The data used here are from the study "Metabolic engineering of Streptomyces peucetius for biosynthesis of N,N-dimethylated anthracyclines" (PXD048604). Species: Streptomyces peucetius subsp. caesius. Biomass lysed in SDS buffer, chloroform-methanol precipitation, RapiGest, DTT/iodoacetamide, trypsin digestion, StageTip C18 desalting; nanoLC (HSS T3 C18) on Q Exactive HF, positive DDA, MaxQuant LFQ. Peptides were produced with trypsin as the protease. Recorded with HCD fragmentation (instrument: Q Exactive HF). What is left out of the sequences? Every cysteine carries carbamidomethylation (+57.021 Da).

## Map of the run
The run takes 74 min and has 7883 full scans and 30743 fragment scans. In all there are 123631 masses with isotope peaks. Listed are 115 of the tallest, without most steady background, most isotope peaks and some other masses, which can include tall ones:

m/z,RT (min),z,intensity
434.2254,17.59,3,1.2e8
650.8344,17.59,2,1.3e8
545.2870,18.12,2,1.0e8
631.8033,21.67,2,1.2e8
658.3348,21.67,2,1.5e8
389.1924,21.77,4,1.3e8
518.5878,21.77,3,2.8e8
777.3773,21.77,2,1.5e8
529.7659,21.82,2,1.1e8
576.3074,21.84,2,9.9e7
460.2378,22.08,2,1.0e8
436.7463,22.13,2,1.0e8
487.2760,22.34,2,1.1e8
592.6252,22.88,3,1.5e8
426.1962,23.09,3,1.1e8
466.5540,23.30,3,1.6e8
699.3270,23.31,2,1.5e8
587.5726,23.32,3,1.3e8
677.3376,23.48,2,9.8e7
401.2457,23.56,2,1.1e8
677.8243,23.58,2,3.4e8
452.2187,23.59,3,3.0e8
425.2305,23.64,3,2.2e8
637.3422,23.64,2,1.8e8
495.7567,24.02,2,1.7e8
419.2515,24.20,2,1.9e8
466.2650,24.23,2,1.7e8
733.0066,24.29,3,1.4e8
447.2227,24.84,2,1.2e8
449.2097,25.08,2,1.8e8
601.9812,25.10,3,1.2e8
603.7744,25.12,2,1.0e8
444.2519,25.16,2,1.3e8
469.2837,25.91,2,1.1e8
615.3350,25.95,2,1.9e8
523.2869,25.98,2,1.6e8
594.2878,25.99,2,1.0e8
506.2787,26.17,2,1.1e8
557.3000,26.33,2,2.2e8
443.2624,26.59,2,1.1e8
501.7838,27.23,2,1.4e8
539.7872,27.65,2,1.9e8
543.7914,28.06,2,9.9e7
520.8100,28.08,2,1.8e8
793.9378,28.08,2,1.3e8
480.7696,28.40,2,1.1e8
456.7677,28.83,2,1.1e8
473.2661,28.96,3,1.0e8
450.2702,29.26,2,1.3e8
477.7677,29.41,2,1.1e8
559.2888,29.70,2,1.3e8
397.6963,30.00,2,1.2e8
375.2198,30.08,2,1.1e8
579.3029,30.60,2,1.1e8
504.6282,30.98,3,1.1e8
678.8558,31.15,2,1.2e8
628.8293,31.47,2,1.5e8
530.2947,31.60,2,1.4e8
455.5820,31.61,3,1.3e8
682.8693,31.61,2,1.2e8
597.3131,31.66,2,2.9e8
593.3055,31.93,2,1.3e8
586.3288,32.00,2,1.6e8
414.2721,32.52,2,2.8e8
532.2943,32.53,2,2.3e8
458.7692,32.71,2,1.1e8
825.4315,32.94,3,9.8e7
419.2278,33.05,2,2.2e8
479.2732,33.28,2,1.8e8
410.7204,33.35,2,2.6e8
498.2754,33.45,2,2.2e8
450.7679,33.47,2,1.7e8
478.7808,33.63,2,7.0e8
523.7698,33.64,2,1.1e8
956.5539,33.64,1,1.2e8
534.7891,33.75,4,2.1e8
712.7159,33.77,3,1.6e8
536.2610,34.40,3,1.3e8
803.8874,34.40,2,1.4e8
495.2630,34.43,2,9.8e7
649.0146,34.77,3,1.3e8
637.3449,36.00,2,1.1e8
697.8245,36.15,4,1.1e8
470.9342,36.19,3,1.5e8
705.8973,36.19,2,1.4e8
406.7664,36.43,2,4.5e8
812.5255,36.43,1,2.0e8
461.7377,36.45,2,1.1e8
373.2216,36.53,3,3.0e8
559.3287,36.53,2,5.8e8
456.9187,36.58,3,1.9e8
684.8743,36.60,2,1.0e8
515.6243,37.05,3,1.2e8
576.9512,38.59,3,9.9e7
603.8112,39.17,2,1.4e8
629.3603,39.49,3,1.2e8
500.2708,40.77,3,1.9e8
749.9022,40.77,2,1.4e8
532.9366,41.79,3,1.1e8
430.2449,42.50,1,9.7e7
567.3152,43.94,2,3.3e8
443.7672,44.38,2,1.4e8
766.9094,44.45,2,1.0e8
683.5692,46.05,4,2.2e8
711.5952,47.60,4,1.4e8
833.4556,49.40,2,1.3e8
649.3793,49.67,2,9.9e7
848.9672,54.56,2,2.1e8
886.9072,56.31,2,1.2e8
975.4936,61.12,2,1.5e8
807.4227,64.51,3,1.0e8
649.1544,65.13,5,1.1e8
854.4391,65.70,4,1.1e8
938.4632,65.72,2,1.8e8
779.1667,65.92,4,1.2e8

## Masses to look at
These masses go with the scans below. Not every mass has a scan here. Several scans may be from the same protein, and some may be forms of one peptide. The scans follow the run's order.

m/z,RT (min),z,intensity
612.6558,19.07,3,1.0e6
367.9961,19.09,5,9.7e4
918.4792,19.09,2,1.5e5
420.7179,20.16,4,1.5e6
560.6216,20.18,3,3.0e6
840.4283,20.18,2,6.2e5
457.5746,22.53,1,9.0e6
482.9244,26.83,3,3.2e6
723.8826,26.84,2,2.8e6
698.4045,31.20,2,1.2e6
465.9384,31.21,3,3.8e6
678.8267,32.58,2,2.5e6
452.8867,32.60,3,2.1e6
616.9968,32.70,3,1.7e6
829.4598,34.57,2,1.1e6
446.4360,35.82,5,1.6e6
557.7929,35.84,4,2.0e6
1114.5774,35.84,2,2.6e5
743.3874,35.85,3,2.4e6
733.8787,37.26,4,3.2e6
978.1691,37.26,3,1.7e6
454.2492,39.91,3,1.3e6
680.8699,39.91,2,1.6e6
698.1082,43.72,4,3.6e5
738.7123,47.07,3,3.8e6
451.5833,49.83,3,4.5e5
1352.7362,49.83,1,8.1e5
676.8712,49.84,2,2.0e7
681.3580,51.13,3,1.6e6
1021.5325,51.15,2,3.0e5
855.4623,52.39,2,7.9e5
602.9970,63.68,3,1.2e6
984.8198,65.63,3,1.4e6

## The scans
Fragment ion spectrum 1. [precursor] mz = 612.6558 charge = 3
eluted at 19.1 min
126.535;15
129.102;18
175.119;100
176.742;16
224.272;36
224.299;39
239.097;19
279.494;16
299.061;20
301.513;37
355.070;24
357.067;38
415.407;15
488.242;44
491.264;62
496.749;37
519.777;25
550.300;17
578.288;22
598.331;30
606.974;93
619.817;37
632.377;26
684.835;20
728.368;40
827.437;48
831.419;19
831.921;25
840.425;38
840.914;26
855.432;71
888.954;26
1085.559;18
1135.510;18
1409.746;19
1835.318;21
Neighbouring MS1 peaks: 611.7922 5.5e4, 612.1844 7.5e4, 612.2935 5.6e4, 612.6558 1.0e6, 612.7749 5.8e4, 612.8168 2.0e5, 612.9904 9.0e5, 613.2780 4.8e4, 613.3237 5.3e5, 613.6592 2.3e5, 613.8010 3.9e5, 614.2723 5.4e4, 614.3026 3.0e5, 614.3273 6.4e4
Fragment ions: y(1) +R at 175.119; y(4) +PSE at 488.242; y(8)²⁺ at 491.264; y(11)²⁺ +AGE at 619.817; y(16)²⁺ at 840.425; b(6) at 598.331; b(9) +AGE at 855.432; b(10)²⁺ +H at 496.749; b(16)²⁺ at 831.419; y(6)-NH3 at 728.368; y(7)-NH3 at 827.437; y(16)-NH3²⁺ at 831.921; parent-NH3³⁺ at 606.974
Peptide matches: {"RAAAVEAGEHVTRPSER": "90%"}
Source protein: uroporphyrinogen-III C-methyltransferase (OGH68_20800, A0ABY6I9I9)

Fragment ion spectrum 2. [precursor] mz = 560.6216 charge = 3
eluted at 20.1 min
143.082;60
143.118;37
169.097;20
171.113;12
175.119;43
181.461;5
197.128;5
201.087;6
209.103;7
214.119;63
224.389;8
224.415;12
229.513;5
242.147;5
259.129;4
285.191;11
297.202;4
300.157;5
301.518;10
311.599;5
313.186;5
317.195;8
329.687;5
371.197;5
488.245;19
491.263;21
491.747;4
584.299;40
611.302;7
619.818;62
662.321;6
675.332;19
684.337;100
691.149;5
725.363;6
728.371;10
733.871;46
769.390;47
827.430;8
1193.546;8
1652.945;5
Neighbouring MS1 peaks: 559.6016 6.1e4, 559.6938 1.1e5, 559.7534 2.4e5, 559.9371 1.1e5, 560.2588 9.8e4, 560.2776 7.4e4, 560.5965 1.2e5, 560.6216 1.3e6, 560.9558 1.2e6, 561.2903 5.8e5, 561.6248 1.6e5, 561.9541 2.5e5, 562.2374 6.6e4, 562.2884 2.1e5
Compared with scan 1, the neutral mass is about 156.10 Da lighter. Shared peaks include that scan's y(1), y(4), y(8)²⁺ and y(11)²⁺.
Fragment ions: y(1) +R at 175.119; y(4) +PSE at 488.245; y(8)²⁺ at 491.263; y(10)²⁺ +GE at 584.299; y(11)²⁺ +A at 619.818; y(12)²⁺ +E at 684.337; y(13)²⁺ +V at 733.871; y(14)²⁺ +A at 769.390; b(2) +AA at 143.082; b(3) +A at 214.119; b(4) +V at 313.186; y(6)-NH3 at 728.371; y(7)-NH3 at 827.430; y(11)-NH3²⁺ at 611.302; y(12)-H2O²⁺ at 675.332; y(13)-NH3²⁺ at 725.363; a(4) at 285.191; int(AV-CO) at 143.118; int(AV) at 171.113; int(EA) at 201.087; int(AVE) at 300.157
Peptide matches: {"AAAVEAGEHVTRPSER": "99%"}
Source protein: uroporphyrinogen-III C-methyltransferase (OGH68_20800, A0ABY6I9I9)

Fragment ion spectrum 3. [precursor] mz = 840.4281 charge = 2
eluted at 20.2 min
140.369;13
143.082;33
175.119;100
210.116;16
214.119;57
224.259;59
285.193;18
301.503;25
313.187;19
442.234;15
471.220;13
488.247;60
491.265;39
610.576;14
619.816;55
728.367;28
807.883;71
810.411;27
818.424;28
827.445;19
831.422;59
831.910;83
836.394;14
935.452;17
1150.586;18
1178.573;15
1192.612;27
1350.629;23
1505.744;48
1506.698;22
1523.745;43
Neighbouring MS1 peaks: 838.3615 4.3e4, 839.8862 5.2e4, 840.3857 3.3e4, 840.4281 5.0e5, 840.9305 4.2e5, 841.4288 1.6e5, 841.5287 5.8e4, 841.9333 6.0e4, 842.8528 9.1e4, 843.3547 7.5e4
The same neutral mass as scan 2, at another charge and at about the same time. Recurring here: scan 2's b(2), b(3), b(4), y(1), y(4), y(8)²⁺ and y(11)²⁺.
Fragment ions: y(1) +R at 175.119; y(4) +PSE at 488.247; y(8)²⁺ at 491.265; y(11)²⁺ +AGE at 619.816; b(2) +AA at 143.082; b(3) +A at 214.119; b(4) +V at 313.187; b(5) +E at 442.234; b(9) at 836.394; b(10) +V at 935.452; b(12) +TR at 1192.612; b(15) +PSE at 1505.744; y(4)-NH3 at 471.220; y(6)-NH3 at 728.367; y(7)-NH3 at 827.445; y(12)-NH3 at 1350.629; a(4) at 285.193; parent-H2O²⁺ at 831.422; parent-NH3²⁺ at 831.910
Peptide matches: {"AAAVEAGEHVTRPSER": "99%"}
Source protein: uroporphyrinogen-III C-methyltransferase (OGH68_20800, A0ABY6I9I9)

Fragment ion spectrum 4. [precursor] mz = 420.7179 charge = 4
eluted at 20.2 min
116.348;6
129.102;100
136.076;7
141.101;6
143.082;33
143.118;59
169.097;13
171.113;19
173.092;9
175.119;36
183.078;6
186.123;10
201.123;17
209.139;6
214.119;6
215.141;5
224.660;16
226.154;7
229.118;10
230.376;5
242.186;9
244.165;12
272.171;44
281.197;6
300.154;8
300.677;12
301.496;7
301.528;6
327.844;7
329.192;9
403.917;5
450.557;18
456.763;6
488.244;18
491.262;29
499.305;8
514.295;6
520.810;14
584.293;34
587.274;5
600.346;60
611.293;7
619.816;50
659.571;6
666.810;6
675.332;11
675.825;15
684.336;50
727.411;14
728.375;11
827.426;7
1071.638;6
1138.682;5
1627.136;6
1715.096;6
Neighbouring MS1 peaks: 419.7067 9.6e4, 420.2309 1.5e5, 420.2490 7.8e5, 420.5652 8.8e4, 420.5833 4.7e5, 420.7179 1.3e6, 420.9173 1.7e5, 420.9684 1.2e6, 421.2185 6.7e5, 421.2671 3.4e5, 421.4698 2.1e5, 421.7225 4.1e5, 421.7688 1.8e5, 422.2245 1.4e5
The same neutral mass as scan 2, at another charge and at about the same time. The peaks in common include scan 2's b(2), b(3), y(1), y(4), y(8)²⁺, y(10)²⁺, y(11)²⁺ and y(12)²⁺.
Fragment ions: y(1) +R at 175.119; y(4) +PSE at 488.244; y(8)²⁺ at 491.262; y(8)³⁺ at 327.844; y(10)²⁺ +GE at 584.293; y(11)²⁺ +A at 619.816; y(12)²⁺ +E at 684.336; b(2) +AA at 143.082; b(3) +A at 214.119; y(6)-NH3 at 728.375; y(7)-NH3 at 827.426; y(11)-NH3²⁺ at 611.293; y(12)-H2O²⁺ at 675.332; y(12)-NH3²⁺ at 675.825; a(3) at 186.123; int(AVE) at 300.154
Peptide matches: {"AAAVEAGEHVTRPSER": "99%"}
Source protein: uroporphyrinogen-III C-methyltransferase (OGH68_20800, A0ABY6I9I9)

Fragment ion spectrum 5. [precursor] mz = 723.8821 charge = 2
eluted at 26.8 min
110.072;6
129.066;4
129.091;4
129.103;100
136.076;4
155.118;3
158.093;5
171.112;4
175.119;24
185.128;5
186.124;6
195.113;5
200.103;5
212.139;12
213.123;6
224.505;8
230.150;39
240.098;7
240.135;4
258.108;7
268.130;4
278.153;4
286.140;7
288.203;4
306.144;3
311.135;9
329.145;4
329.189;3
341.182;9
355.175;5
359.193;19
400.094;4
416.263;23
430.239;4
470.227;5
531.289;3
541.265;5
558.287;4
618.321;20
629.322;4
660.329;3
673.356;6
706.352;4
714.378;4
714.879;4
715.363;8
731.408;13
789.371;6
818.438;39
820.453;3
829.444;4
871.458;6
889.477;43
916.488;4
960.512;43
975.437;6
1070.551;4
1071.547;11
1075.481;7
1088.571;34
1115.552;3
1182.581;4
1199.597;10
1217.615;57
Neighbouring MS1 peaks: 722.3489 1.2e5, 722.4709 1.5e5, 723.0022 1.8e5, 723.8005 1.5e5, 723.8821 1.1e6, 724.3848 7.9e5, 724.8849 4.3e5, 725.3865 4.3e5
Fragment ions: y(1) +R at 175.119; y(2) +L at 288.203; y(3) +Q at 416.263; y(4) +D at 531.289; y(5) +S at 618.321; y(6) +L at 731.408; y(7) +S at 818.438; y(8) +A at 889.477; y(9) +A at 960.512; y(10) +Q at 1088.571; y(11) +E at 1217.615; y(12)²⁺ +K at 673.356; b(2) +TK at 230.150; b(3) +E at 359.193; b(5) +QA at 558.287; b(6) +A at 629.322; b(8) +SL at 829.444; y(1)-NH3 at 158.093; y(6)-NH3 at 714.378; y(8)-H2O at 871.458; y(10)-H2O at 1070.551; y(10)-NH3 at 1071.547; y(11)-H2O at 1199.597; b(2)-H2O at 212.139; b(2)-NH3 at 213.123; b(3)-H2O at 341.182; b(4)-NH3 at 470.227; b(5)-NH3 at 541.265; parent-H2O²⁺ at 714.879; parent-NH3²⁺ at 715.363; int(QA) at 200.103; int(EQ-H2O) at 240.098; int(EQ) at 258.108; int(EQA-H2O) at 311.135; int(EQA) at 329.145
Peptide matches: {"TKEQAASLSDQLR": "99%"}
Source protein: uroporphyrinogen-III C-methyltransferase (OGH68_20800, A0ABY6I9I9)

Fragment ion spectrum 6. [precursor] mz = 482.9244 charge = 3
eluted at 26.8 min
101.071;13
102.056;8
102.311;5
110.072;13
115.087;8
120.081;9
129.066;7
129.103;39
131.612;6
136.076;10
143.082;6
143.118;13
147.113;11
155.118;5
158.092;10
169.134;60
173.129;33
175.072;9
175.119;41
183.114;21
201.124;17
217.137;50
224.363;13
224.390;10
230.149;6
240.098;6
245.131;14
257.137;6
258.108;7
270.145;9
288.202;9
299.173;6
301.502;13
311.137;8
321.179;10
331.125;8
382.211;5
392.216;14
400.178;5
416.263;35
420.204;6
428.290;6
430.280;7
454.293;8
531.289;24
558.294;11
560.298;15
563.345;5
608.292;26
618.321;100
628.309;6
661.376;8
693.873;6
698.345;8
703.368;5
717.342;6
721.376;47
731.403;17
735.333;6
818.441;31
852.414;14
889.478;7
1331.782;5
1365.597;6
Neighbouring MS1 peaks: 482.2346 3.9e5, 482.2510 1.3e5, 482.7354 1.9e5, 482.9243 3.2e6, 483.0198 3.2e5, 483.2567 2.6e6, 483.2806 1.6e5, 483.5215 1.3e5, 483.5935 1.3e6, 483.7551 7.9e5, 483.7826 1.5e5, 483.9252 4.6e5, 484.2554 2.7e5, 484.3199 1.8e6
The same neutral mass as scan 5, at another charge and at about the same time. Recurring here: scan 5's y(1), y(2), y(3), y(4), y(5), y(6), y(7) and y(8).
Fragment ions: y(1) +R at 175.119; y(2) +L at 288.202; y(3) +Q at 416.263; y(4) +D at 531.289; y(5) +S at 618.321; y(6) +L at 731.403; y(7) +S at 818.441; y(8) +A at 889.478; b(2) +TK at 230.149; b(5) +EQA at 558.294; y(1)-NH3 at 158.092; b(7)-H2O at 698.345; b(12)-NH3²⁺ at 628.309; int(SDQ) at 331.125; immonium Q at 101.071; immonium E at 102.056
Peptide matches: {"TKEQAASLSDQLR": "99%"}
Source protein: uroporphyrinogen-III C-methyltransferase (OGH68_20800, A0ABY6I9I9)

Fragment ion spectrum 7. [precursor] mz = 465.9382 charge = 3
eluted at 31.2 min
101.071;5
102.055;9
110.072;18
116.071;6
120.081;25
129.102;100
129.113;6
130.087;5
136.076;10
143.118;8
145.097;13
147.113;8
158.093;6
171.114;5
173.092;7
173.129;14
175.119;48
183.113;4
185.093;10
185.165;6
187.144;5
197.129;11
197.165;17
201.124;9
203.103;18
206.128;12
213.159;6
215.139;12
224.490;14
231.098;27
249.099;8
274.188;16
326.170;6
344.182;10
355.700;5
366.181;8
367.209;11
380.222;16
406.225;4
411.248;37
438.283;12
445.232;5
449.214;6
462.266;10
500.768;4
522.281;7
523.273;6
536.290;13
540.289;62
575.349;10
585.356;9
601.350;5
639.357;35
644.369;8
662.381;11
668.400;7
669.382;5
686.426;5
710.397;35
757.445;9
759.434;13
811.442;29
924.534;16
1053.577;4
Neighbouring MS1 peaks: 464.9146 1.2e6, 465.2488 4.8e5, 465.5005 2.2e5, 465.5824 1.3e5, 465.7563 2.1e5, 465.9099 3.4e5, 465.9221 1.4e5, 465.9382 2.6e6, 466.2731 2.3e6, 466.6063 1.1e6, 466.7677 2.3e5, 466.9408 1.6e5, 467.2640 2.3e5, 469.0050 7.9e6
Fragment ions: y(1) +R at 175.119; y(2) +V at 274.188; y(3) +H at 411.248; y(3)²⁺ at 206.128; y(4) +E at 540.289; y(5) +V at 639.357; y(6) +A at 710.397; y(6)²⁺ at 355.700; y(7) +T at 811.442; y(7)²⁺ at 406.225; y(8) +L at 924.534; y(9) +E at 1053.577; b(5) at 585.356; b(7) +TA at 757.445; y(1)-NH3 at 158.093; y(4)-H2O at 522.281; b(6)-H2O at 668.400; b(6)-NH3 at 669.382; int(AV-CO) at 143.118; int(TA-CO) at 145.097; int(AV) at 171.114; int(TA) at 173.092; int(IT-CO) at 187.144; int(IT-H2O) at 197.129; int(TE-CO) at 203.103; int(IT) at 215.139; int(TE) at 231.098; int(ITE-H2O) at 326.170; int(ITE) at 344.182; int(TELT) at 445.232; immonium E at 102.055; immonium H at 110.072; immonium R at 129.113
Peptide matches: {"KITELTAVEHVR": "99%"}

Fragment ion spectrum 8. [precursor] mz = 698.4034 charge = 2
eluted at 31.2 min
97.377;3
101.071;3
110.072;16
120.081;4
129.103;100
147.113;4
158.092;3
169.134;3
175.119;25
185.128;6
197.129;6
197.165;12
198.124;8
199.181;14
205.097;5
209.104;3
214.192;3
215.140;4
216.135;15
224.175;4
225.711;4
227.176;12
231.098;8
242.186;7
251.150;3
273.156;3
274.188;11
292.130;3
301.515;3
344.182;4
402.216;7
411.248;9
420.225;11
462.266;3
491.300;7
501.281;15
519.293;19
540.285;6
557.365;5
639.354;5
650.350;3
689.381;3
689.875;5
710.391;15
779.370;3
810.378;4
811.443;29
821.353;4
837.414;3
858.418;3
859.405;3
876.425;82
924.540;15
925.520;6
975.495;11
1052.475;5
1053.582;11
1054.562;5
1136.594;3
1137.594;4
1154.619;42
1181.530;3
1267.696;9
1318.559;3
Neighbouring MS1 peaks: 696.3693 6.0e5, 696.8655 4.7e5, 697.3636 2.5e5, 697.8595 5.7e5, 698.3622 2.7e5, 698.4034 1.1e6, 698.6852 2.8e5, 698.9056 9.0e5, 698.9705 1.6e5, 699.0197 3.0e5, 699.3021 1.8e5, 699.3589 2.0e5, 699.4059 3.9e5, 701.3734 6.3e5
Same neutral mass as scan 7, in a different charge state and at about the same time. Shared peaks include scan 7's y(2), y(3), y(4), y(5), y(6), y(7), y(8) and y(9).
Fragment ions: y(1) +R at 175.119; y(2) +V at 274.188; y(3) +H at 411.248; y(4) +E at 540.285; y(5) +V at 639.354; y(6) +A at 710.391; y(7) +T at 811.443; y(8) +L at 924.540; y(9) +E at 1053.582; y(10) +T at 1154.619; y(11) +I at 1267.696; b(2) +KI at 242.186; y(1)-NH3 at 158.092; y(10)-H2O at 1136.594; y(10)-NH3 at 1137.594; b(2)-H2O at 224.175; a(2) at 214.192; parent-NH3²⁺ at 689.875; int(ITE) at 344.182; immonium H at 110.072
Peptide matches: {"KITELTAVEHVR": "99%"}
Likely also present: LLILHADHEQNCSTSTVR/3 at m/z 698.69, with b(2) at 227.176; y(4) at 462.266; y(6) at 650.350; y(7) at 810.378; y(9) at 1052.475; y(10) at 1181.530

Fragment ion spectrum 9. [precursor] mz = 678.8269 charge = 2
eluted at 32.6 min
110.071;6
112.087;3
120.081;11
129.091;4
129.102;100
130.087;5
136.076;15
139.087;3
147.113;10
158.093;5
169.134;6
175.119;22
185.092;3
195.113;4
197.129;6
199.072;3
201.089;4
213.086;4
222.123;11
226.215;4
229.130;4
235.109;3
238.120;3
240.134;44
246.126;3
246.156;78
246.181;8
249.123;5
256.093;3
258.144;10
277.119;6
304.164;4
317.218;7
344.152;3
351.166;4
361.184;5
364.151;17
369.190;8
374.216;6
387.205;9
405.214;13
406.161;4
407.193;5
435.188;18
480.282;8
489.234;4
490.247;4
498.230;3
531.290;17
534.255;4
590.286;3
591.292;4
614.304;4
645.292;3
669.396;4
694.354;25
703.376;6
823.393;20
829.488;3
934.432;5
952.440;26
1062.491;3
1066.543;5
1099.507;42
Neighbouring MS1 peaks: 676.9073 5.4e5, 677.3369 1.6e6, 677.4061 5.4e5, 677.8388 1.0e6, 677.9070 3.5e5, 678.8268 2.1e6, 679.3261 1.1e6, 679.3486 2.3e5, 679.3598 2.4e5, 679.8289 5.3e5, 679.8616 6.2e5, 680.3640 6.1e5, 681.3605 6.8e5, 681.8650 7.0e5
Fragment ions: y(1) +R at 175.119; y(2) +A at 246.156; y(3) +D at 361.184; y(5) +GL at 531.290; y(6) +Y at 694.354; y(7) +E at 823.393; y(8) +E at 952.440; y(9) +F at 1099.507; y(10)²⁺ +K at 614.304; b(2) +EK at 258.144; b(3) +F at 405.214; b(4) +E at 534.255; y(1)-NH3 at 158.093; y(2)-NH3 at 229.130; y(3)-NH3 at 344.152; y(8)-H2O at 934.432; b(2)-H2O at 240.134; b(3)-H2O at 387.205; b(5)-H2O at 645.292; int(FE-CO) at 249.123; int(FE) at 277.119; int(FEE) at 406.161; immonium R-NH3 at 112.087; immonium F at 120.081; immonium Y at 136.076
Peptide matches: {"EKFEEYGLDAR": "99%"}
Source protein: uroporphyrinogen-III C-methyltransferase (OGH68_20800, A0ABY6I9I9)

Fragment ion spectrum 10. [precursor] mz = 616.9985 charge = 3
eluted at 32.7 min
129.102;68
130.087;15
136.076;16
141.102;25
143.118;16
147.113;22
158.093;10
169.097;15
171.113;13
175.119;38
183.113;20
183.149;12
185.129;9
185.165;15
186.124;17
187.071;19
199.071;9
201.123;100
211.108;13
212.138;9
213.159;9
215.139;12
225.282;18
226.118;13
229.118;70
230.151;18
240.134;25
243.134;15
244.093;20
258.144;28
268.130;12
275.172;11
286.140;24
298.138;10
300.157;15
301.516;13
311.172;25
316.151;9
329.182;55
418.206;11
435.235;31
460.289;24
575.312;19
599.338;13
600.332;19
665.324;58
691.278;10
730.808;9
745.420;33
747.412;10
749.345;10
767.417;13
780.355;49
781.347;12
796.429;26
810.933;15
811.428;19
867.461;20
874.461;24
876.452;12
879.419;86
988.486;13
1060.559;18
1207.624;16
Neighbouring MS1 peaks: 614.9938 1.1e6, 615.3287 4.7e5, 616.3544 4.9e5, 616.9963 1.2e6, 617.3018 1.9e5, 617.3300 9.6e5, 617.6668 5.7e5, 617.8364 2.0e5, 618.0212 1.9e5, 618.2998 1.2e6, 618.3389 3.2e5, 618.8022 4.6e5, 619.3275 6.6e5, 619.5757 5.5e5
Fragment ions: -
Peptide matches: unassigned

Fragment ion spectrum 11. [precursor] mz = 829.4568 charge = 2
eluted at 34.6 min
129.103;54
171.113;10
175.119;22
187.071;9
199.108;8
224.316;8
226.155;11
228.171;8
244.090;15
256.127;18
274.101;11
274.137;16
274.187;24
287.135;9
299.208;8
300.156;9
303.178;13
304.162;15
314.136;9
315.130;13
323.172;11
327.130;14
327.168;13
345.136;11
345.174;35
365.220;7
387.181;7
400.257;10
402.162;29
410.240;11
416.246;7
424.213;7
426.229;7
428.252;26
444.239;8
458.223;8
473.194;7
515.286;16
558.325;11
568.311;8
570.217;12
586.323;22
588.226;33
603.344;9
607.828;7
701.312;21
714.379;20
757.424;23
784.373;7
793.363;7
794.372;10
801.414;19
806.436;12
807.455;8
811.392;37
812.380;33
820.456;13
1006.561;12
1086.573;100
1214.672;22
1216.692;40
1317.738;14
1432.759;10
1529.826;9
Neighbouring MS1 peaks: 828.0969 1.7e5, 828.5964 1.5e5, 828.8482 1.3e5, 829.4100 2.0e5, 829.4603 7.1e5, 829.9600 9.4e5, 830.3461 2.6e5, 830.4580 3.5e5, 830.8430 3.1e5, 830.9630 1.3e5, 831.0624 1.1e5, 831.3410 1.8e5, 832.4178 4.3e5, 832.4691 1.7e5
Fragment ions: y(1) +R at 175.119; y(8) at 806.436; y(10) +TV at 1006.561; y(12) +PL at 1216.692; y(13) +T at 1317.738; y(14) +D at 1432.759; y(15) +P at 1529.826; b(2) +KP at 226.155; b(3)-H2O at 323.172; parent-H2O²⁺ at 820.456
Peptide matches: {"KPDTPLTVTVAGTTTR": "90%"}
Source protein: uroporphyrinogen-III C-methyltransferase (OGH68_20800, A0ABY6I9I9)

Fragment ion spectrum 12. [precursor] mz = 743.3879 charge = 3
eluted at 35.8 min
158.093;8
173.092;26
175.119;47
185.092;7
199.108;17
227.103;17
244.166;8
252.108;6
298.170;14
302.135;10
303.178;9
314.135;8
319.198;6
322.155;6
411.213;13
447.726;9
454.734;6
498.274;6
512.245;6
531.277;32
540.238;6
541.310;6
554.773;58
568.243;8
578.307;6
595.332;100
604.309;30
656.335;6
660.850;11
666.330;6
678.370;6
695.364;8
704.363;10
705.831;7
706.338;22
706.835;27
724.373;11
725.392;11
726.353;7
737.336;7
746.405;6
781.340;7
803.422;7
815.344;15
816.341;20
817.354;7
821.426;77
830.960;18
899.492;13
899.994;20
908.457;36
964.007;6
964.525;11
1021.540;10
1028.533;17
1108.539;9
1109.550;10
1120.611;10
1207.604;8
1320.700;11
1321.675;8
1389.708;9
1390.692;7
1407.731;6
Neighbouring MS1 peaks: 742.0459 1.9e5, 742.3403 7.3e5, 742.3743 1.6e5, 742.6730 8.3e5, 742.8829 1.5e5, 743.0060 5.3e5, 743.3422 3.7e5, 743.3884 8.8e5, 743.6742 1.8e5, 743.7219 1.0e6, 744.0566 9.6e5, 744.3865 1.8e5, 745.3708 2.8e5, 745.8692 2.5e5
Fragment ions: y(1) +R at 175.119; y(4) +SVH at 498.274; y(5) +P at 595.332; y(5)²⁺ at 298.170; y(6) +E at 724.373; y(7) +P at 821.426; y(7)²⁺ at 411.213; y(8) +S at 908.457; y(8)²⁺ at 454.734; y(9) +L at 1021.540; y(10) +V at 1120.611; y(15)²⁺ at 830.960; y(16)²⁺ +H at 899.492; y(17)²⁺ +E at 964.007; y(18)²⁺ +E at 1028.533; b(2) +TA at 173.092; b(3) +E at 302.135; b(5) +EH at 568.243; b(8)²⁺ +GLR at 447.726; b(10) +VD at 1108.539; b(10)²⁺ at 554.773; b(11) +V at 1207.604; b(11)²⁺ at 604.309; b(12) +L at 1320.700; b(12)²⁺ at 660.850; b(13) +S at 1407.731; b(13)²⁺ at 704.363; y(1)-NH3 at 158.093; y(5)-NH3 at 578.307; y(7)-H2O at 803.422; b(13)-H2O at 1389.708; b(13)-NH3 at 1390.692; b(13)-H2O²⁺ at 695.364; a(5) at 540.238; int(SP) at 185.092; int(PE-CO) at 199.108; int(PE) at 227.103; int(SPE) at 314.135; y(16)²⁺ M+1 at 899.994; b(10) M+1 at 1109.550
Peptide matches: {"TAEEHGLRVDVLSPEPSVHR": "99%"}
Source protein: uroporphyrinogen-III C-methyltransferase (OGH68_20800, A0ABY6I9I9)

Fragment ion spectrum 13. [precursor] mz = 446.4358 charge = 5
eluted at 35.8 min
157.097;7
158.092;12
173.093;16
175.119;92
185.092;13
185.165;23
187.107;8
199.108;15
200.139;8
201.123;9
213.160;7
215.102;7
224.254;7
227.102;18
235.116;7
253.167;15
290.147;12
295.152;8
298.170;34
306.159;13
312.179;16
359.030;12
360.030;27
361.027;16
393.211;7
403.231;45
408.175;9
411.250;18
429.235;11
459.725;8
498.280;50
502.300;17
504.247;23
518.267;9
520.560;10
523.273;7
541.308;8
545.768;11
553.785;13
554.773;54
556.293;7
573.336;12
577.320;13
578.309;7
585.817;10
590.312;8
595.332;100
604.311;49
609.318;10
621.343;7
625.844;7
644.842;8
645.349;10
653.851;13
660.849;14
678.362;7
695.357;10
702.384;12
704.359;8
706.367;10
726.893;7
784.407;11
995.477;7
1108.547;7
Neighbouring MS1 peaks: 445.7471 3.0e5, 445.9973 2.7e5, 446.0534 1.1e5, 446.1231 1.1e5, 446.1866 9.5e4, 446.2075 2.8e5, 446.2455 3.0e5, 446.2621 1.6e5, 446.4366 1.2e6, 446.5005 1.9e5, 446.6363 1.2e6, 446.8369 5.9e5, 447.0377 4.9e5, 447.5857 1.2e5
Same neutral mass as scan 12, at another charge and at about the same time. The peaks in common include that scan's b(10)²⁺, b(11)²⁺, b(12)²⁺, b(13)²⁺, y(1), y(4), y(5) and y(5)²⁺.
Fragment ions: y(1) +R at 175.119; y(2) +H at 312.179; y(3) +V at 411.250; y(4) +S at 498.280; y(5) +P at 595.332; y(5)²⁺ at 298.170; b(2) +TA at 173.093; b(10) at 1108.547; b(10)²⁺ at 554.773; b(11)²⁺ +V at 604.311; b(12)²⁺ +L at 660.849; b(13)²⁺ +S at 704.359; y(1)-NH3 at 158.092; y(2)-NH3 at 295.152; y(5)-H2O at 577.320; y(5)-NH3 at 578.309; y(6)-H2O at 706.367; y(11)-H2O²⁺ at 609.318; b(10)-H2O²⁺ at 545.768; b(13)-H2O²⁺ at 695.357; int(SP-CO) at 157.097; int(SP) at 185.092; int(VL-CO) at 185.165; int(SV) at 187.107; int(PE-CO) at 199.108; int(LS) at 201.123; int(VL) at 213.160; int(VD) at 215.102; int(PE) at 227.102
Peptide matches: {"TAEEHGLRVDVLSPEPSVHR": "99%"}
Source protein: uroporphyrinogen-III C-methyltransferase (OGH68_20800, A0ABY6I9I9)

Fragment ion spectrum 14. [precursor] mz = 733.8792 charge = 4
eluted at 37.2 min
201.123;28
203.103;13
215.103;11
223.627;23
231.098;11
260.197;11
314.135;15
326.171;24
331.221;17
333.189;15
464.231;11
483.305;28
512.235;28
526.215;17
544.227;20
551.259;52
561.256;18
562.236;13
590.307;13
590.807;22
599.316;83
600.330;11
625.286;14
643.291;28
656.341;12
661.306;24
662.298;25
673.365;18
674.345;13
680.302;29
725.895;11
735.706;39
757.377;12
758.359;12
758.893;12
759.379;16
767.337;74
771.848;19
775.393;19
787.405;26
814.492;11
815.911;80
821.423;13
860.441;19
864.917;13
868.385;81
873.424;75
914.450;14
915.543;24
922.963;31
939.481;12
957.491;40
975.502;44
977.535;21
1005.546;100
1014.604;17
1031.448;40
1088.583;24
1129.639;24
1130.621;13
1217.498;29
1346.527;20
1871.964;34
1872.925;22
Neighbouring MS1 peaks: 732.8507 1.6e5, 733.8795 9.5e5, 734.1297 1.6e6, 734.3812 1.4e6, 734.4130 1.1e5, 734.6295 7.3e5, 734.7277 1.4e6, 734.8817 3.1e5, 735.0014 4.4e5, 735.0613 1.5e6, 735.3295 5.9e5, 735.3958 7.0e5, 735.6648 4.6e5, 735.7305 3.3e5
Fragment ions: y(2) +IK at 260.197; y(7) at 814.492; y(8) +T at 915.543; y(9) +V at 1014.604; y(10) +D at 1129.639; y(12)²⁺ +SE at 673.365; y(14)²⁺ +GN at 758.893; y(15)²⁺ +G at 787.405; y(16)²⁺ +G at 815.911; y(17)²⁺ +D at 873.424; y(18)²⁺ +V at 922.963; b(2) +VT at 201.123; b(9) at 975.502; b(10) +I at 1088.583; y(17)-NH3²⁺ at 864.917; y(18)-NH3²⁺ at 914.450; b(9)-H2O at 957.491
Peptide matches: {"VTITKDDTTIVDGGGNSEDVTGRVNQIK": "90%"}

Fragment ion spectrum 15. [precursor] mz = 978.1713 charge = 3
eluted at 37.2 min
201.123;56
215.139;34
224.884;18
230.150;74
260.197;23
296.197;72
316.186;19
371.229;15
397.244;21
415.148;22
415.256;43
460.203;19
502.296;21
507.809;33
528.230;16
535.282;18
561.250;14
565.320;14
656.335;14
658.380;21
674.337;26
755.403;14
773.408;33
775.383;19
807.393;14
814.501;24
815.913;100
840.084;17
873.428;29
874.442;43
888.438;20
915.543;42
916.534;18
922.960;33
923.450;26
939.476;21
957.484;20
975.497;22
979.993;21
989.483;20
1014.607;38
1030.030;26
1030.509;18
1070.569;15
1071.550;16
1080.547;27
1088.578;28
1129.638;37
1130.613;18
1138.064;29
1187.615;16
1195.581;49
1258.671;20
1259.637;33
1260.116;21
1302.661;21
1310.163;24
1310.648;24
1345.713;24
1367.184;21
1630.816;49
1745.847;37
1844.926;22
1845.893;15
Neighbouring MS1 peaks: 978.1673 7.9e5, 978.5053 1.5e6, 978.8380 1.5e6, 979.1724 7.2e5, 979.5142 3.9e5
Same neutral mass as scan 14, in a different charge state and at about the same time. Recurring here: scan 14's y(2), y(7), y(8), y(9), y(10), y(16)²⁺, y(17)²⁺ and y(18)²⁺.
Fragment ions: y(2) +IK at 260.197; y(4) +NQ at 502.296; y(7) +GRV at 814.501; y(8) +T at 915.543; y(9) +V at 1014.607; y(9)²⁺ at 507.809; y(10) +D at 1129.638; y(10)²⁺ at 565.320; y(11) +E at 1258.671; y(12) +S at 1345.713; y(16) at 1630.816; y(16)²⁺ at 815.913; y(17) +D at 1745.847; y(17)²⁺ at 873.428; y(18) +V at 1844.926; y(18)²⁺ at 922.960; y(20)²⁺ +TI at 1030.030; y(21)²⁺ +T at 1080.547; y(22)²⁺ +D at 1138.064; y(23)²⁺ +D at 1195.581; y(24)²⁺ +K at 1259.637; y(25)²⁺ +T at 1310.163; b(2) +VT at 201.123; b(4) +IT at 415.256; b(6) +KD at 658.380; b(7) +D at 773.408; b(8) +T at 874.442; b(9) +T at 975.497; b(10) +I at 1088.578; b(12) +VD at 1302.661; y(3)-NH3 at 371.229; y(16)-NH3²⁺ at 807.393; b(3)-H2O at 296.197; b(4)-H2O at 397.244; b(7)-H2O at 755.403; b(9)-H2O at 957.484; b(10)-H2O at 1070.569; b(10)-NH3 at 1071.550; int(TI) at 215.139; int(TK) at 230.150; int(TIT) at 316.186; int(TKDD) at 460.203
Peptide matches: {"VTITKDDTTIVDGGGNSEDVTGRVNQIK": "99%"}

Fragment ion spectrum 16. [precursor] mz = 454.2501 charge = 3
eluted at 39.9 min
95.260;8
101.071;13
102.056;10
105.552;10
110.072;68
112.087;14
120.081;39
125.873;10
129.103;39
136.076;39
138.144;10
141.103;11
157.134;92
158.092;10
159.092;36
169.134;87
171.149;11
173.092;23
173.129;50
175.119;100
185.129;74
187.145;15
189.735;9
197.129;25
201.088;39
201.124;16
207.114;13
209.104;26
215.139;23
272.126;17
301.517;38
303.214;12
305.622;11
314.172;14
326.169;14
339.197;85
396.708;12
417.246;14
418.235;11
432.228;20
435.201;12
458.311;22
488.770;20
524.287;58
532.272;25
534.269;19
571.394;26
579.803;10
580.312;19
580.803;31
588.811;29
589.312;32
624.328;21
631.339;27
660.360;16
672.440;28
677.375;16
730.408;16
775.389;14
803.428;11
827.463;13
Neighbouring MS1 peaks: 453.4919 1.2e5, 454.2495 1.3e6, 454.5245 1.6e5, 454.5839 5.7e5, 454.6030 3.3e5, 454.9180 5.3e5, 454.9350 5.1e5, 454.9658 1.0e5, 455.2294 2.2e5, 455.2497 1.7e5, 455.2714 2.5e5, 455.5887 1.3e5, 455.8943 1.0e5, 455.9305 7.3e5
Fragment ions: y(1) +R at 175.119; y(6)²⁺ at 339.197; y(7)²⁺ +D at 396.708; y(8)²⁺ +A at 432.228; y(9)²⁺ +L at 488.770; y(10)²⁺ +A at 524.287; y(11)²⁺ +E at 588.811; y(12)²⁺ +A at 624.328; b(2) +LA at 185.129; b(3) +E at 314.172; y(1)-NH3 at 158.092; y(6)-NH3 at 660.360; y(7)-NH3 at 775.389; y(11)-H2O²⁺ at 579.803; a(2) at 157.134; int(AEA) at 272.126; immonium E at 102.056; immonium R-NH3 at 112.087; immonium F at 120.081; y(11)²⁺ M+1 at 589.312
Peptide matches: {"LAEALADFGAARR": "99%"}
Source protein: uroporphyrinogen-III C-methyltransferase (OGH68_20800, A0ABY6I9I9)

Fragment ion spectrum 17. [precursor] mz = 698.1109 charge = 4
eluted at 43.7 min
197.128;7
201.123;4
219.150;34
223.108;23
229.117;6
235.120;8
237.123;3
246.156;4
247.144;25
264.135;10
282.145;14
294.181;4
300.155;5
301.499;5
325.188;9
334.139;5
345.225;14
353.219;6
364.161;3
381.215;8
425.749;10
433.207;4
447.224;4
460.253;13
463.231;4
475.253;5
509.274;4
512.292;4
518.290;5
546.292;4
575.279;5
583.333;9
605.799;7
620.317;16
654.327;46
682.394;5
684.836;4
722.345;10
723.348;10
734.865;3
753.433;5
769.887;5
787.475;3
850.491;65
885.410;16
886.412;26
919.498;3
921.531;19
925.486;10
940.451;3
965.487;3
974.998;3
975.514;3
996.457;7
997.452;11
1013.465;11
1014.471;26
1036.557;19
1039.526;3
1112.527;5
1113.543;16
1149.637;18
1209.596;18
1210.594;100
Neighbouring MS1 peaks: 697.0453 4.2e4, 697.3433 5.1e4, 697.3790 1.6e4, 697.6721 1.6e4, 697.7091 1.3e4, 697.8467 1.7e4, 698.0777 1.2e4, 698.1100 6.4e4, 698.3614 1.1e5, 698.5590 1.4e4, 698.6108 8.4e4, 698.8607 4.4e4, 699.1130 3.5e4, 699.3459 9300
Fragment ions: y(10)²⁺ at 620.317; y(11)²⁺ +E at 684.836; y(13)²⁺ +AV at 769.887; y(16)²⁺ +PTI at 925.486; y(17)²⁺ +V at 974.998; y(18)²⁺ +E at 1039.526; b(6) at 575.279; b(9) +HEV at 940.451; a(2) at 223.108
Peptide matches: {"SYGAVPHEVPTIAVEPPRTPQQMER": "90%"}
Source protein: uroporphyrinogen-III C-methyltransferase (OGH68_20800, A0ABY6I9I9)
Likely also present: FVLDAPAVATHVR/2 at m/z 698.39, with b(2) at 247.144; b(4) at 475.253; y(4) at 512.292; b(5) at 546.292; y(5) at 583.333; y(6) at 682.394; y(7) at 753.433; y(8) at 850.491; y(11) at 1149.637

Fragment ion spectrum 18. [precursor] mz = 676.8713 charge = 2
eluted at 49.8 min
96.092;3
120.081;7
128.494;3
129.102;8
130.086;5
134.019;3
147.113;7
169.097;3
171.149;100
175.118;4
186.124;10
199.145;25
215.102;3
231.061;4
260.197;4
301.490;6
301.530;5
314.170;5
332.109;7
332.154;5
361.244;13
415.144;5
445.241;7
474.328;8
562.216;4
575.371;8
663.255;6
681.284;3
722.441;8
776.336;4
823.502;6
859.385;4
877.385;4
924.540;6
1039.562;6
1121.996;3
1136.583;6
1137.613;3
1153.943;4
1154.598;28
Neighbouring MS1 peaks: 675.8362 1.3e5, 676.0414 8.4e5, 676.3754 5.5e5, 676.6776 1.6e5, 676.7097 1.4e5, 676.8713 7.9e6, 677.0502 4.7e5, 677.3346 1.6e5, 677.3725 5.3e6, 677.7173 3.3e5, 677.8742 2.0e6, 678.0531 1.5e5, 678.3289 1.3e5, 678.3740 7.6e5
Fragment ions: y(1) +K at 147.113; y(2) +L at 260.197; y(3) +T at 361.244; y(4) +I at 474.328; y(5) +T at 575.371; y(6) +F at 722.441; y(7) +T at 823.502; y(8) +T at 924.540; y(9) +D at 1039.562; y(10) +D at 1154.598; b(2) +VV at 199.145; b(3) +D at 314.170; y(1)-H2O at 129.102; y(1)-NH3 at 130.086; y(10)-H2O at 1136.583; a(2) at 171.149; int(VD) at 215.102; int(DD) at 231.061; int(DDT) at 332.109; immonium F at 120.081
Peptide matches: {"VVDDTTFTITLK": "99%"}

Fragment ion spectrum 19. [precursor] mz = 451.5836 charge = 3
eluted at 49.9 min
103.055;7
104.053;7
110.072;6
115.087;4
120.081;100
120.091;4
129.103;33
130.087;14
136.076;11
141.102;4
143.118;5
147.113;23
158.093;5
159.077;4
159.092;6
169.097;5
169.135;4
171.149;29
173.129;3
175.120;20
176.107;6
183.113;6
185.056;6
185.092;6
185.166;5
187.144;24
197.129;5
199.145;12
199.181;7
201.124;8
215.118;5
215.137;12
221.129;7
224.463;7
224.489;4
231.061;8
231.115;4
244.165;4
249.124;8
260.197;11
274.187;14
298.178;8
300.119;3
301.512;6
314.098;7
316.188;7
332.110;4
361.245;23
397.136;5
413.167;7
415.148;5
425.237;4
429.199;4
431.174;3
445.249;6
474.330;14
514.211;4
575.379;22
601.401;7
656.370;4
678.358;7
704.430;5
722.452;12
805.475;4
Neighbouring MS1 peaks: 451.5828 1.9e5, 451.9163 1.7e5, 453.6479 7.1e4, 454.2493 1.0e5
Same neutral mass as scan 18, in a different charge state and at about the same time. Recurring here: scan 18's b(2), y(1), y(2), y(3), y(4), y(5) and y(6).
Fragment ions: y(1) +K at 147.113; y(2) +L at 260.197; y(3) +T at 361.245; y(4) +I at 474.330; y(5) +T at 575.379; y(6) +F at 722.452; b(2) +VV at 199.145; b(4) +DD at 429.199; y(1)-H2O at 129.103; y(1)-NH3 at 130.087; y(6)-H2O at 704.430; y(7)-H2O at 805.475; a(2) at 171.149; int(TF-CO) at 221.129; int(DD) at 231.061; int(TF-H2O) at 231.115; int(TF) at 249.124; int(TIT-H2O) at 298.178; int(DDT-H2O) at 314.098; int(TIT) at 316.188; int(DDT) at 332.110; immonium F at 120.081
Peptide matches: {"VVDDTTFTITLK": "99%"}

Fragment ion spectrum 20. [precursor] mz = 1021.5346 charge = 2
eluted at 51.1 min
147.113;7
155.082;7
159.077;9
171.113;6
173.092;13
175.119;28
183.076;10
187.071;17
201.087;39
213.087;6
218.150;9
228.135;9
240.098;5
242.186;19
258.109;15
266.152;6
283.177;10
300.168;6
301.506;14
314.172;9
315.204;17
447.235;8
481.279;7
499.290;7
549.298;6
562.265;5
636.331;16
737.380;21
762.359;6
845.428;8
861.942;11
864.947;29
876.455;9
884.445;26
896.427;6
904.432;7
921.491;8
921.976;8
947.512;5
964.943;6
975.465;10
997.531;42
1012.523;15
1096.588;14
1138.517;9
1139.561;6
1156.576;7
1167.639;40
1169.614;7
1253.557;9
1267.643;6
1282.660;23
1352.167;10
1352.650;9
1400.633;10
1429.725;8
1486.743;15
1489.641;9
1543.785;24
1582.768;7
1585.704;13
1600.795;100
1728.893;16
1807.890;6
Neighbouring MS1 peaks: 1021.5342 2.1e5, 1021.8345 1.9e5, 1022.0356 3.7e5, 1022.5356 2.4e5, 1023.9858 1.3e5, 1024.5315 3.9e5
Fragment ions: y(1) +R at 175.119; y(5) at 549.298; y(6) +S at 636.331; y(7) +T at 737.380; y(8) +F at 884.445; y(9) +L at 997.531; y(10) +V at 1096.588; y(11) +A at 1167.639; y(12) +D at 1282.660; y(13) +F at 1429.725; y(14) +G at 1486.743; y(15) +G at 1543.785; y(16) +G at 1600.795; y(17) +K at 1728.893; y(17)²⁺ at 864.947; y(18)²⁺ +I at 921.491; b(2) +EA at 201.087; b(3) +I at 314.172; b(5) +KG at 499.290; y(16)-H2O at 1582.768; b(2)-H2O at 183.076; b(5)-H2O at 481.279; a(2) at 173.092; parent-H2O²⁺ at 1012.523; int(DA-CO) at 159.077; int(AV) at 171.113; int(DA) at 187.071; int(IK) at 242.186; int(KGGG) at 300.168
Peptide matches: {"EAIKGGGFDAVLFTSSSTVR": "99%"}
Source protein: uroporphyrinogen-III C-methyltransferase (OGH68_20800, A0ABY6I9I9)

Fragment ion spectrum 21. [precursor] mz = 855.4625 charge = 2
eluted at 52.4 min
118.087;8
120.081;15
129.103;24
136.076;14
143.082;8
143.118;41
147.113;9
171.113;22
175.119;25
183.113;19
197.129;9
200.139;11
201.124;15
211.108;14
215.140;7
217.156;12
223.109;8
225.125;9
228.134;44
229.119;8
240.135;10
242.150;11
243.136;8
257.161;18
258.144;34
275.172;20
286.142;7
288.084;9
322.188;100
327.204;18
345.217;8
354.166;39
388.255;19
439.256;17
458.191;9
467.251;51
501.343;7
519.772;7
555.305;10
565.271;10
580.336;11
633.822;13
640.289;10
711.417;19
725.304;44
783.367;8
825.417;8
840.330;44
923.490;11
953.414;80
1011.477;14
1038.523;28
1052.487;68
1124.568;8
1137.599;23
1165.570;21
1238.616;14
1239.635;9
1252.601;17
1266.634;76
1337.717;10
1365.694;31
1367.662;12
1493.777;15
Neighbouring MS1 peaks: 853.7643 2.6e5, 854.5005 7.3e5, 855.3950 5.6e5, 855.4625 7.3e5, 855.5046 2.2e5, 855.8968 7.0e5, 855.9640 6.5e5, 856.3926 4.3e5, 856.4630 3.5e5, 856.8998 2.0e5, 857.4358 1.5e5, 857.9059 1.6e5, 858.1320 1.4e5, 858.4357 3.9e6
Fragment ions: y(1) +V at 118.087; y(2) +V at 217.156; y(3) +Q at 345.217; b(2) +AA at 143.082; b(6) at 555.305; b(7) +R at 711.417; b(9) +PD at 923.490; b(10) +D at 1038.523; b(10)²⁺ at 519.772; b(11) +V at 1137.599; b(12) +E at 1266.634; b(12)²⁺ at 633.822; b(13) +V at 1365.694; b(14) +Q at 1493.777; y(3)-H2O at 327.204; a(13) at 1337.717; int(ALG) at 242.150
Peptide matches: {"AALGELRPDDVEVQVV": "99%"}

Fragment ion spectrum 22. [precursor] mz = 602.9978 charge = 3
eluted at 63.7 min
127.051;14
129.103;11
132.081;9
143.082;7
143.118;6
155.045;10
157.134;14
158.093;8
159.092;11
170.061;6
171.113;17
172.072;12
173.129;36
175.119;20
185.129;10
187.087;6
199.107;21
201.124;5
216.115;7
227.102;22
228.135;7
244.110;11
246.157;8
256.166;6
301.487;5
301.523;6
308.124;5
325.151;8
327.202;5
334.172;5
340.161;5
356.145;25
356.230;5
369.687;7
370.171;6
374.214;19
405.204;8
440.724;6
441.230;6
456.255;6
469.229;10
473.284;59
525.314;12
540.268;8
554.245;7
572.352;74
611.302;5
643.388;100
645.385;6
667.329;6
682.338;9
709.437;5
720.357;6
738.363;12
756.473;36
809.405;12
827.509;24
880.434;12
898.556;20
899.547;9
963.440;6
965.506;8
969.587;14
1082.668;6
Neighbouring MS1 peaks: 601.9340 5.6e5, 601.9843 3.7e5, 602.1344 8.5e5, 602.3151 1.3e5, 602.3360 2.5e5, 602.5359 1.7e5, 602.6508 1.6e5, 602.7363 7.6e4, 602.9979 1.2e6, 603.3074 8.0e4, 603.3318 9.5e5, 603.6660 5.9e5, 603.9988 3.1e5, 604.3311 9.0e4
Fragment ions: y(1) +R at 175.119; y(2) +A at 246.157; y(3) +Q at 374.214; y(4) +V at 473.284; y(5) +V at 572.352; y(6) +A at 643.388; y(7) +L at 756.473; y(8) +A at 827.509; y(9) +A at 898.556; y(10) +A at 969.587; y(11) +L at 1082.668; b(2) +GN at 172.072; b(4) +PT at 370.171; y(1)-NH3 at 158.093; y(4)-NH3 at 456.255; b(2)-NH3 at 155.045; b(10)-NH3 at 963.440; int(AA) at 143.082; int(AV-CO) at 143.118; int(LA-CO) at 157.134; int(AV) at 171.113; int(LA) at 185.129; int(PT) at 199.107; int(PE) at 227.102; int(VQ) at 228.135; int(LAA) at 256.166; int(VVQ) at 327.202; int(PEE) at 356.145; int(PEEL) at 469.229; int(PEELA) at 540.268; int(PTPEE) at 554.245; int(PEELAA) at 611.302; int(PTPEEL) at 667.329
Peptide matches: {"GNPTPEELAAALAVVQAR": "99%"}
Source protein: Acyl-CoA carboxylase subunit epsilon (OGH68_23075, A0ABY6IAN5)

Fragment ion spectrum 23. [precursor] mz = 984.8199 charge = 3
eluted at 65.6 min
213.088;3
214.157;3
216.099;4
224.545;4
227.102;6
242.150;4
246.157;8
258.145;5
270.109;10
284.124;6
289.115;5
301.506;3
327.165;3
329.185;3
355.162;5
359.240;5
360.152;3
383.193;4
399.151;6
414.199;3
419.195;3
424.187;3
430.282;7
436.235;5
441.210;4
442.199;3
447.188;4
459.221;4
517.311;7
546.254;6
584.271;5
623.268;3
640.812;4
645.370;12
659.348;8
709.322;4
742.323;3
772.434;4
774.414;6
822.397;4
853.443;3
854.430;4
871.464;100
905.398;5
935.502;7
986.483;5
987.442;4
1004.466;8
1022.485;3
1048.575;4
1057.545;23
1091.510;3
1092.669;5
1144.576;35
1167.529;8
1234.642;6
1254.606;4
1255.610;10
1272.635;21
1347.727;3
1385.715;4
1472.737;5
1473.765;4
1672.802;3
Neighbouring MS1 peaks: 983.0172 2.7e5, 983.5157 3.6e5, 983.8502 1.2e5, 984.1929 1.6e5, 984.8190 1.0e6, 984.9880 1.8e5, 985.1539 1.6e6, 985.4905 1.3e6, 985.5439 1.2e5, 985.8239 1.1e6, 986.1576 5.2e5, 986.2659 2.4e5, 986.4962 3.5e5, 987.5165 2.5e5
Fragment ions: y(2) +AR at 246.157; y(3) +L at 359.240; y(4) +A at 430.282; y(5) +S at 517.311; y(6) +Q at 645.370; y(7) +E at 774.414; y(8) +P at 871.464; y(8)²⁺ at 436.235; y(9) +W at 1057.545; y(10) +S at 1144.576; y(11) +Q at 1272.635; y(12) +I at 1385.715; y(13) +S at 1472.737; b(3) +AVS at 258.145; b(5) +SN at 459.221; b(9) at 905.398; b(10) +V at 1004.466; b(11) +Y at 1167.529; y(8)-H2O at 853.443; y(8)-NH3 at 854.430; y(11)-H2O at 1254.606; y(11)-NH3 at 1255.610; b(4)-H2O at 327.165; b(5)-H2O at 441.210; b(5)-NH3 at 442.199; b(10)-NH3 at 987.442; int(PD) at 213.088; int(IQ-CO) at 214.157; int(QS) at 216.099; int(PE) at 227.102; int(IQ) at 242.150; int(PDA) at 284.124; int(SSN) at 289.115; int(SIQ) at 329.185; int(PEQ) at 355.162; int(PDAY) at 447.188; int(PDAYV) at 546.254; int(PDAYVY) at 709.322
Peptide matches: {"AVSSNPDAYVYLAESIQSWPEQSALAR": "99%"}

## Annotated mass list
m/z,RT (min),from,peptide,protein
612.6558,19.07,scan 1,RAAAVEAGEHVTRPSER,uroporphyrinogen-III C-methyltransferase (A0ABY6I9I9)
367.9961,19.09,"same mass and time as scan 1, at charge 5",RAAAVEAGEHVTRPSER,uroporphyrinogen-III C-methyltransferase (A0ABY6I9I9)
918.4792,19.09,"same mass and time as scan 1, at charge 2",RAAAVEAGEHVTRPSER,uroporphyrinogen-III C-methyltransferase (A0ABY6I9I9)
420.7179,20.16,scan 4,AAAVEAGEHVTRPSER,uroporphyrinogen-III C-methyltransferase (A0ABY6I9I9)
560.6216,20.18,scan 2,AAAVEAGEHVTRPSER,uroporphyrinogen-III C-methyltransferase (A0ABY6I9I9)
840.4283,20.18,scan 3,AAAVEAGEHVTRPSER,uroporphyrinogen-III C-methyltransferase (A0ABY6I9I9)
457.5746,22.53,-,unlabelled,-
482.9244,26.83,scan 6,TKEQAASLSDQLR,uroporphyrinogen-III C-methyltransferase (A0ABY6I9I9)
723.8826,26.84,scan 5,TKEQAASLSDQLR,uroporphyrinogen-III C-methyltransferase (A0ABY6I9I9)
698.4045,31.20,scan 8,KITELTAVEHVR,-
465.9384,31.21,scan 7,KITELTAVEHVR,-
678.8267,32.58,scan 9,EKFEEYGLDAR,uroporphyrinogen-III C-methyltransferase (A0ABY6I9I9)
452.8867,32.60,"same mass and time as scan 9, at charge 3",EKFEEYGLDAR,uroporphyrinogen-III C-methyltransferase (A0ABY6I9I9)
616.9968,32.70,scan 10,unlabelled,-
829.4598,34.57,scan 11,KPDTPLTVTVAGTTTR,uroporphyrinogen-III C-methyltransferase (A0ABY6I9I9)
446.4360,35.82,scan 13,TAEEHGLRVDVLSPEPSVHR,uroporphyrinogen-III C-methyltransferase (A0ABY6I9I9)
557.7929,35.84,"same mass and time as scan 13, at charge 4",TAEEHGLRVDVLSPEPSVHR,uroporphyrinogen-III C-methyltransferase (A0ABY6I9I9)
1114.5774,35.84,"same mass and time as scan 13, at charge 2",TAEEHGLRVDVLSPEPSVHR,uroporphyrinogen-III C-methyltransferase (A0ABY6I9I9)
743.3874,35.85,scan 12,TAEEHGLRVDVLSPEPSVHR,uroporphyrinogen-III C-methyltransferase (A0ABY6I9I9)
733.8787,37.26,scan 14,VTITKDDTTIVDGGGNSEDVTGRVNQIK,-
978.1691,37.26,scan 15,VTITKDDTTIVDGGGNSEDVTGRVNQIK,-
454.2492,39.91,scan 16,LAEALADFGAARR,uroporphyrinogen-III C-methyltransferase (A0ABY6I9I9)
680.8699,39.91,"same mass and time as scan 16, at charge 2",LAEALADFGAARR,uroporphyrinogen-III C-methyltransferase (A0ABY6I9I9)
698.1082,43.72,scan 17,SYGAVPHEVPTIAVEPPRTPQQMER,uroporphyrinogen-III C-methyltransferase (A0ABY6I9I9)
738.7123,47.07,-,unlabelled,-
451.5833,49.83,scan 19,VVDDTTFTITLK,-
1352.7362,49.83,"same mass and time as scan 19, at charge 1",VVDDTTFTITLK,-
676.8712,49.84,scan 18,VVDDTTFTITLK,-
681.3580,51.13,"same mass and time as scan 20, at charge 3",EAIKGGGFDAVLFTSSSTVR,uroporphyrinogen-III C-methyltransferase (A0ABY6I9I9)
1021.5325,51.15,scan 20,EAIKGGGFDAVLFTSSSTVR,uroporphyrinogen-III C-methyltransferase (A0ABY6I9I9)
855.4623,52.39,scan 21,AALGELRPDDVEVQVV,-
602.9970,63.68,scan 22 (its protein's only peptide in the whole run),GNPTPEELAAALAVVQAR,Acyl-CoA carboxylase subunit epsilon (A0ABY6IAN5) (rests on one peptide)
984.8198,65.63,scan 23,AVSSNPDAYVYLAESIQSWPEQSALAR,-

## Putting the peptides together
- Scans 1, 2, 3, 4, 5, 6, 9, 11, 12, 13, 16, 17 and 20: 9 peptides of uroporphyrinogen-III C-methyltransferase (OGH68_20800, A0ABY6I9I9). These scans cover residues 202-217, 281-318, 344-354, 452-471 and 496-544 of its 555 residues.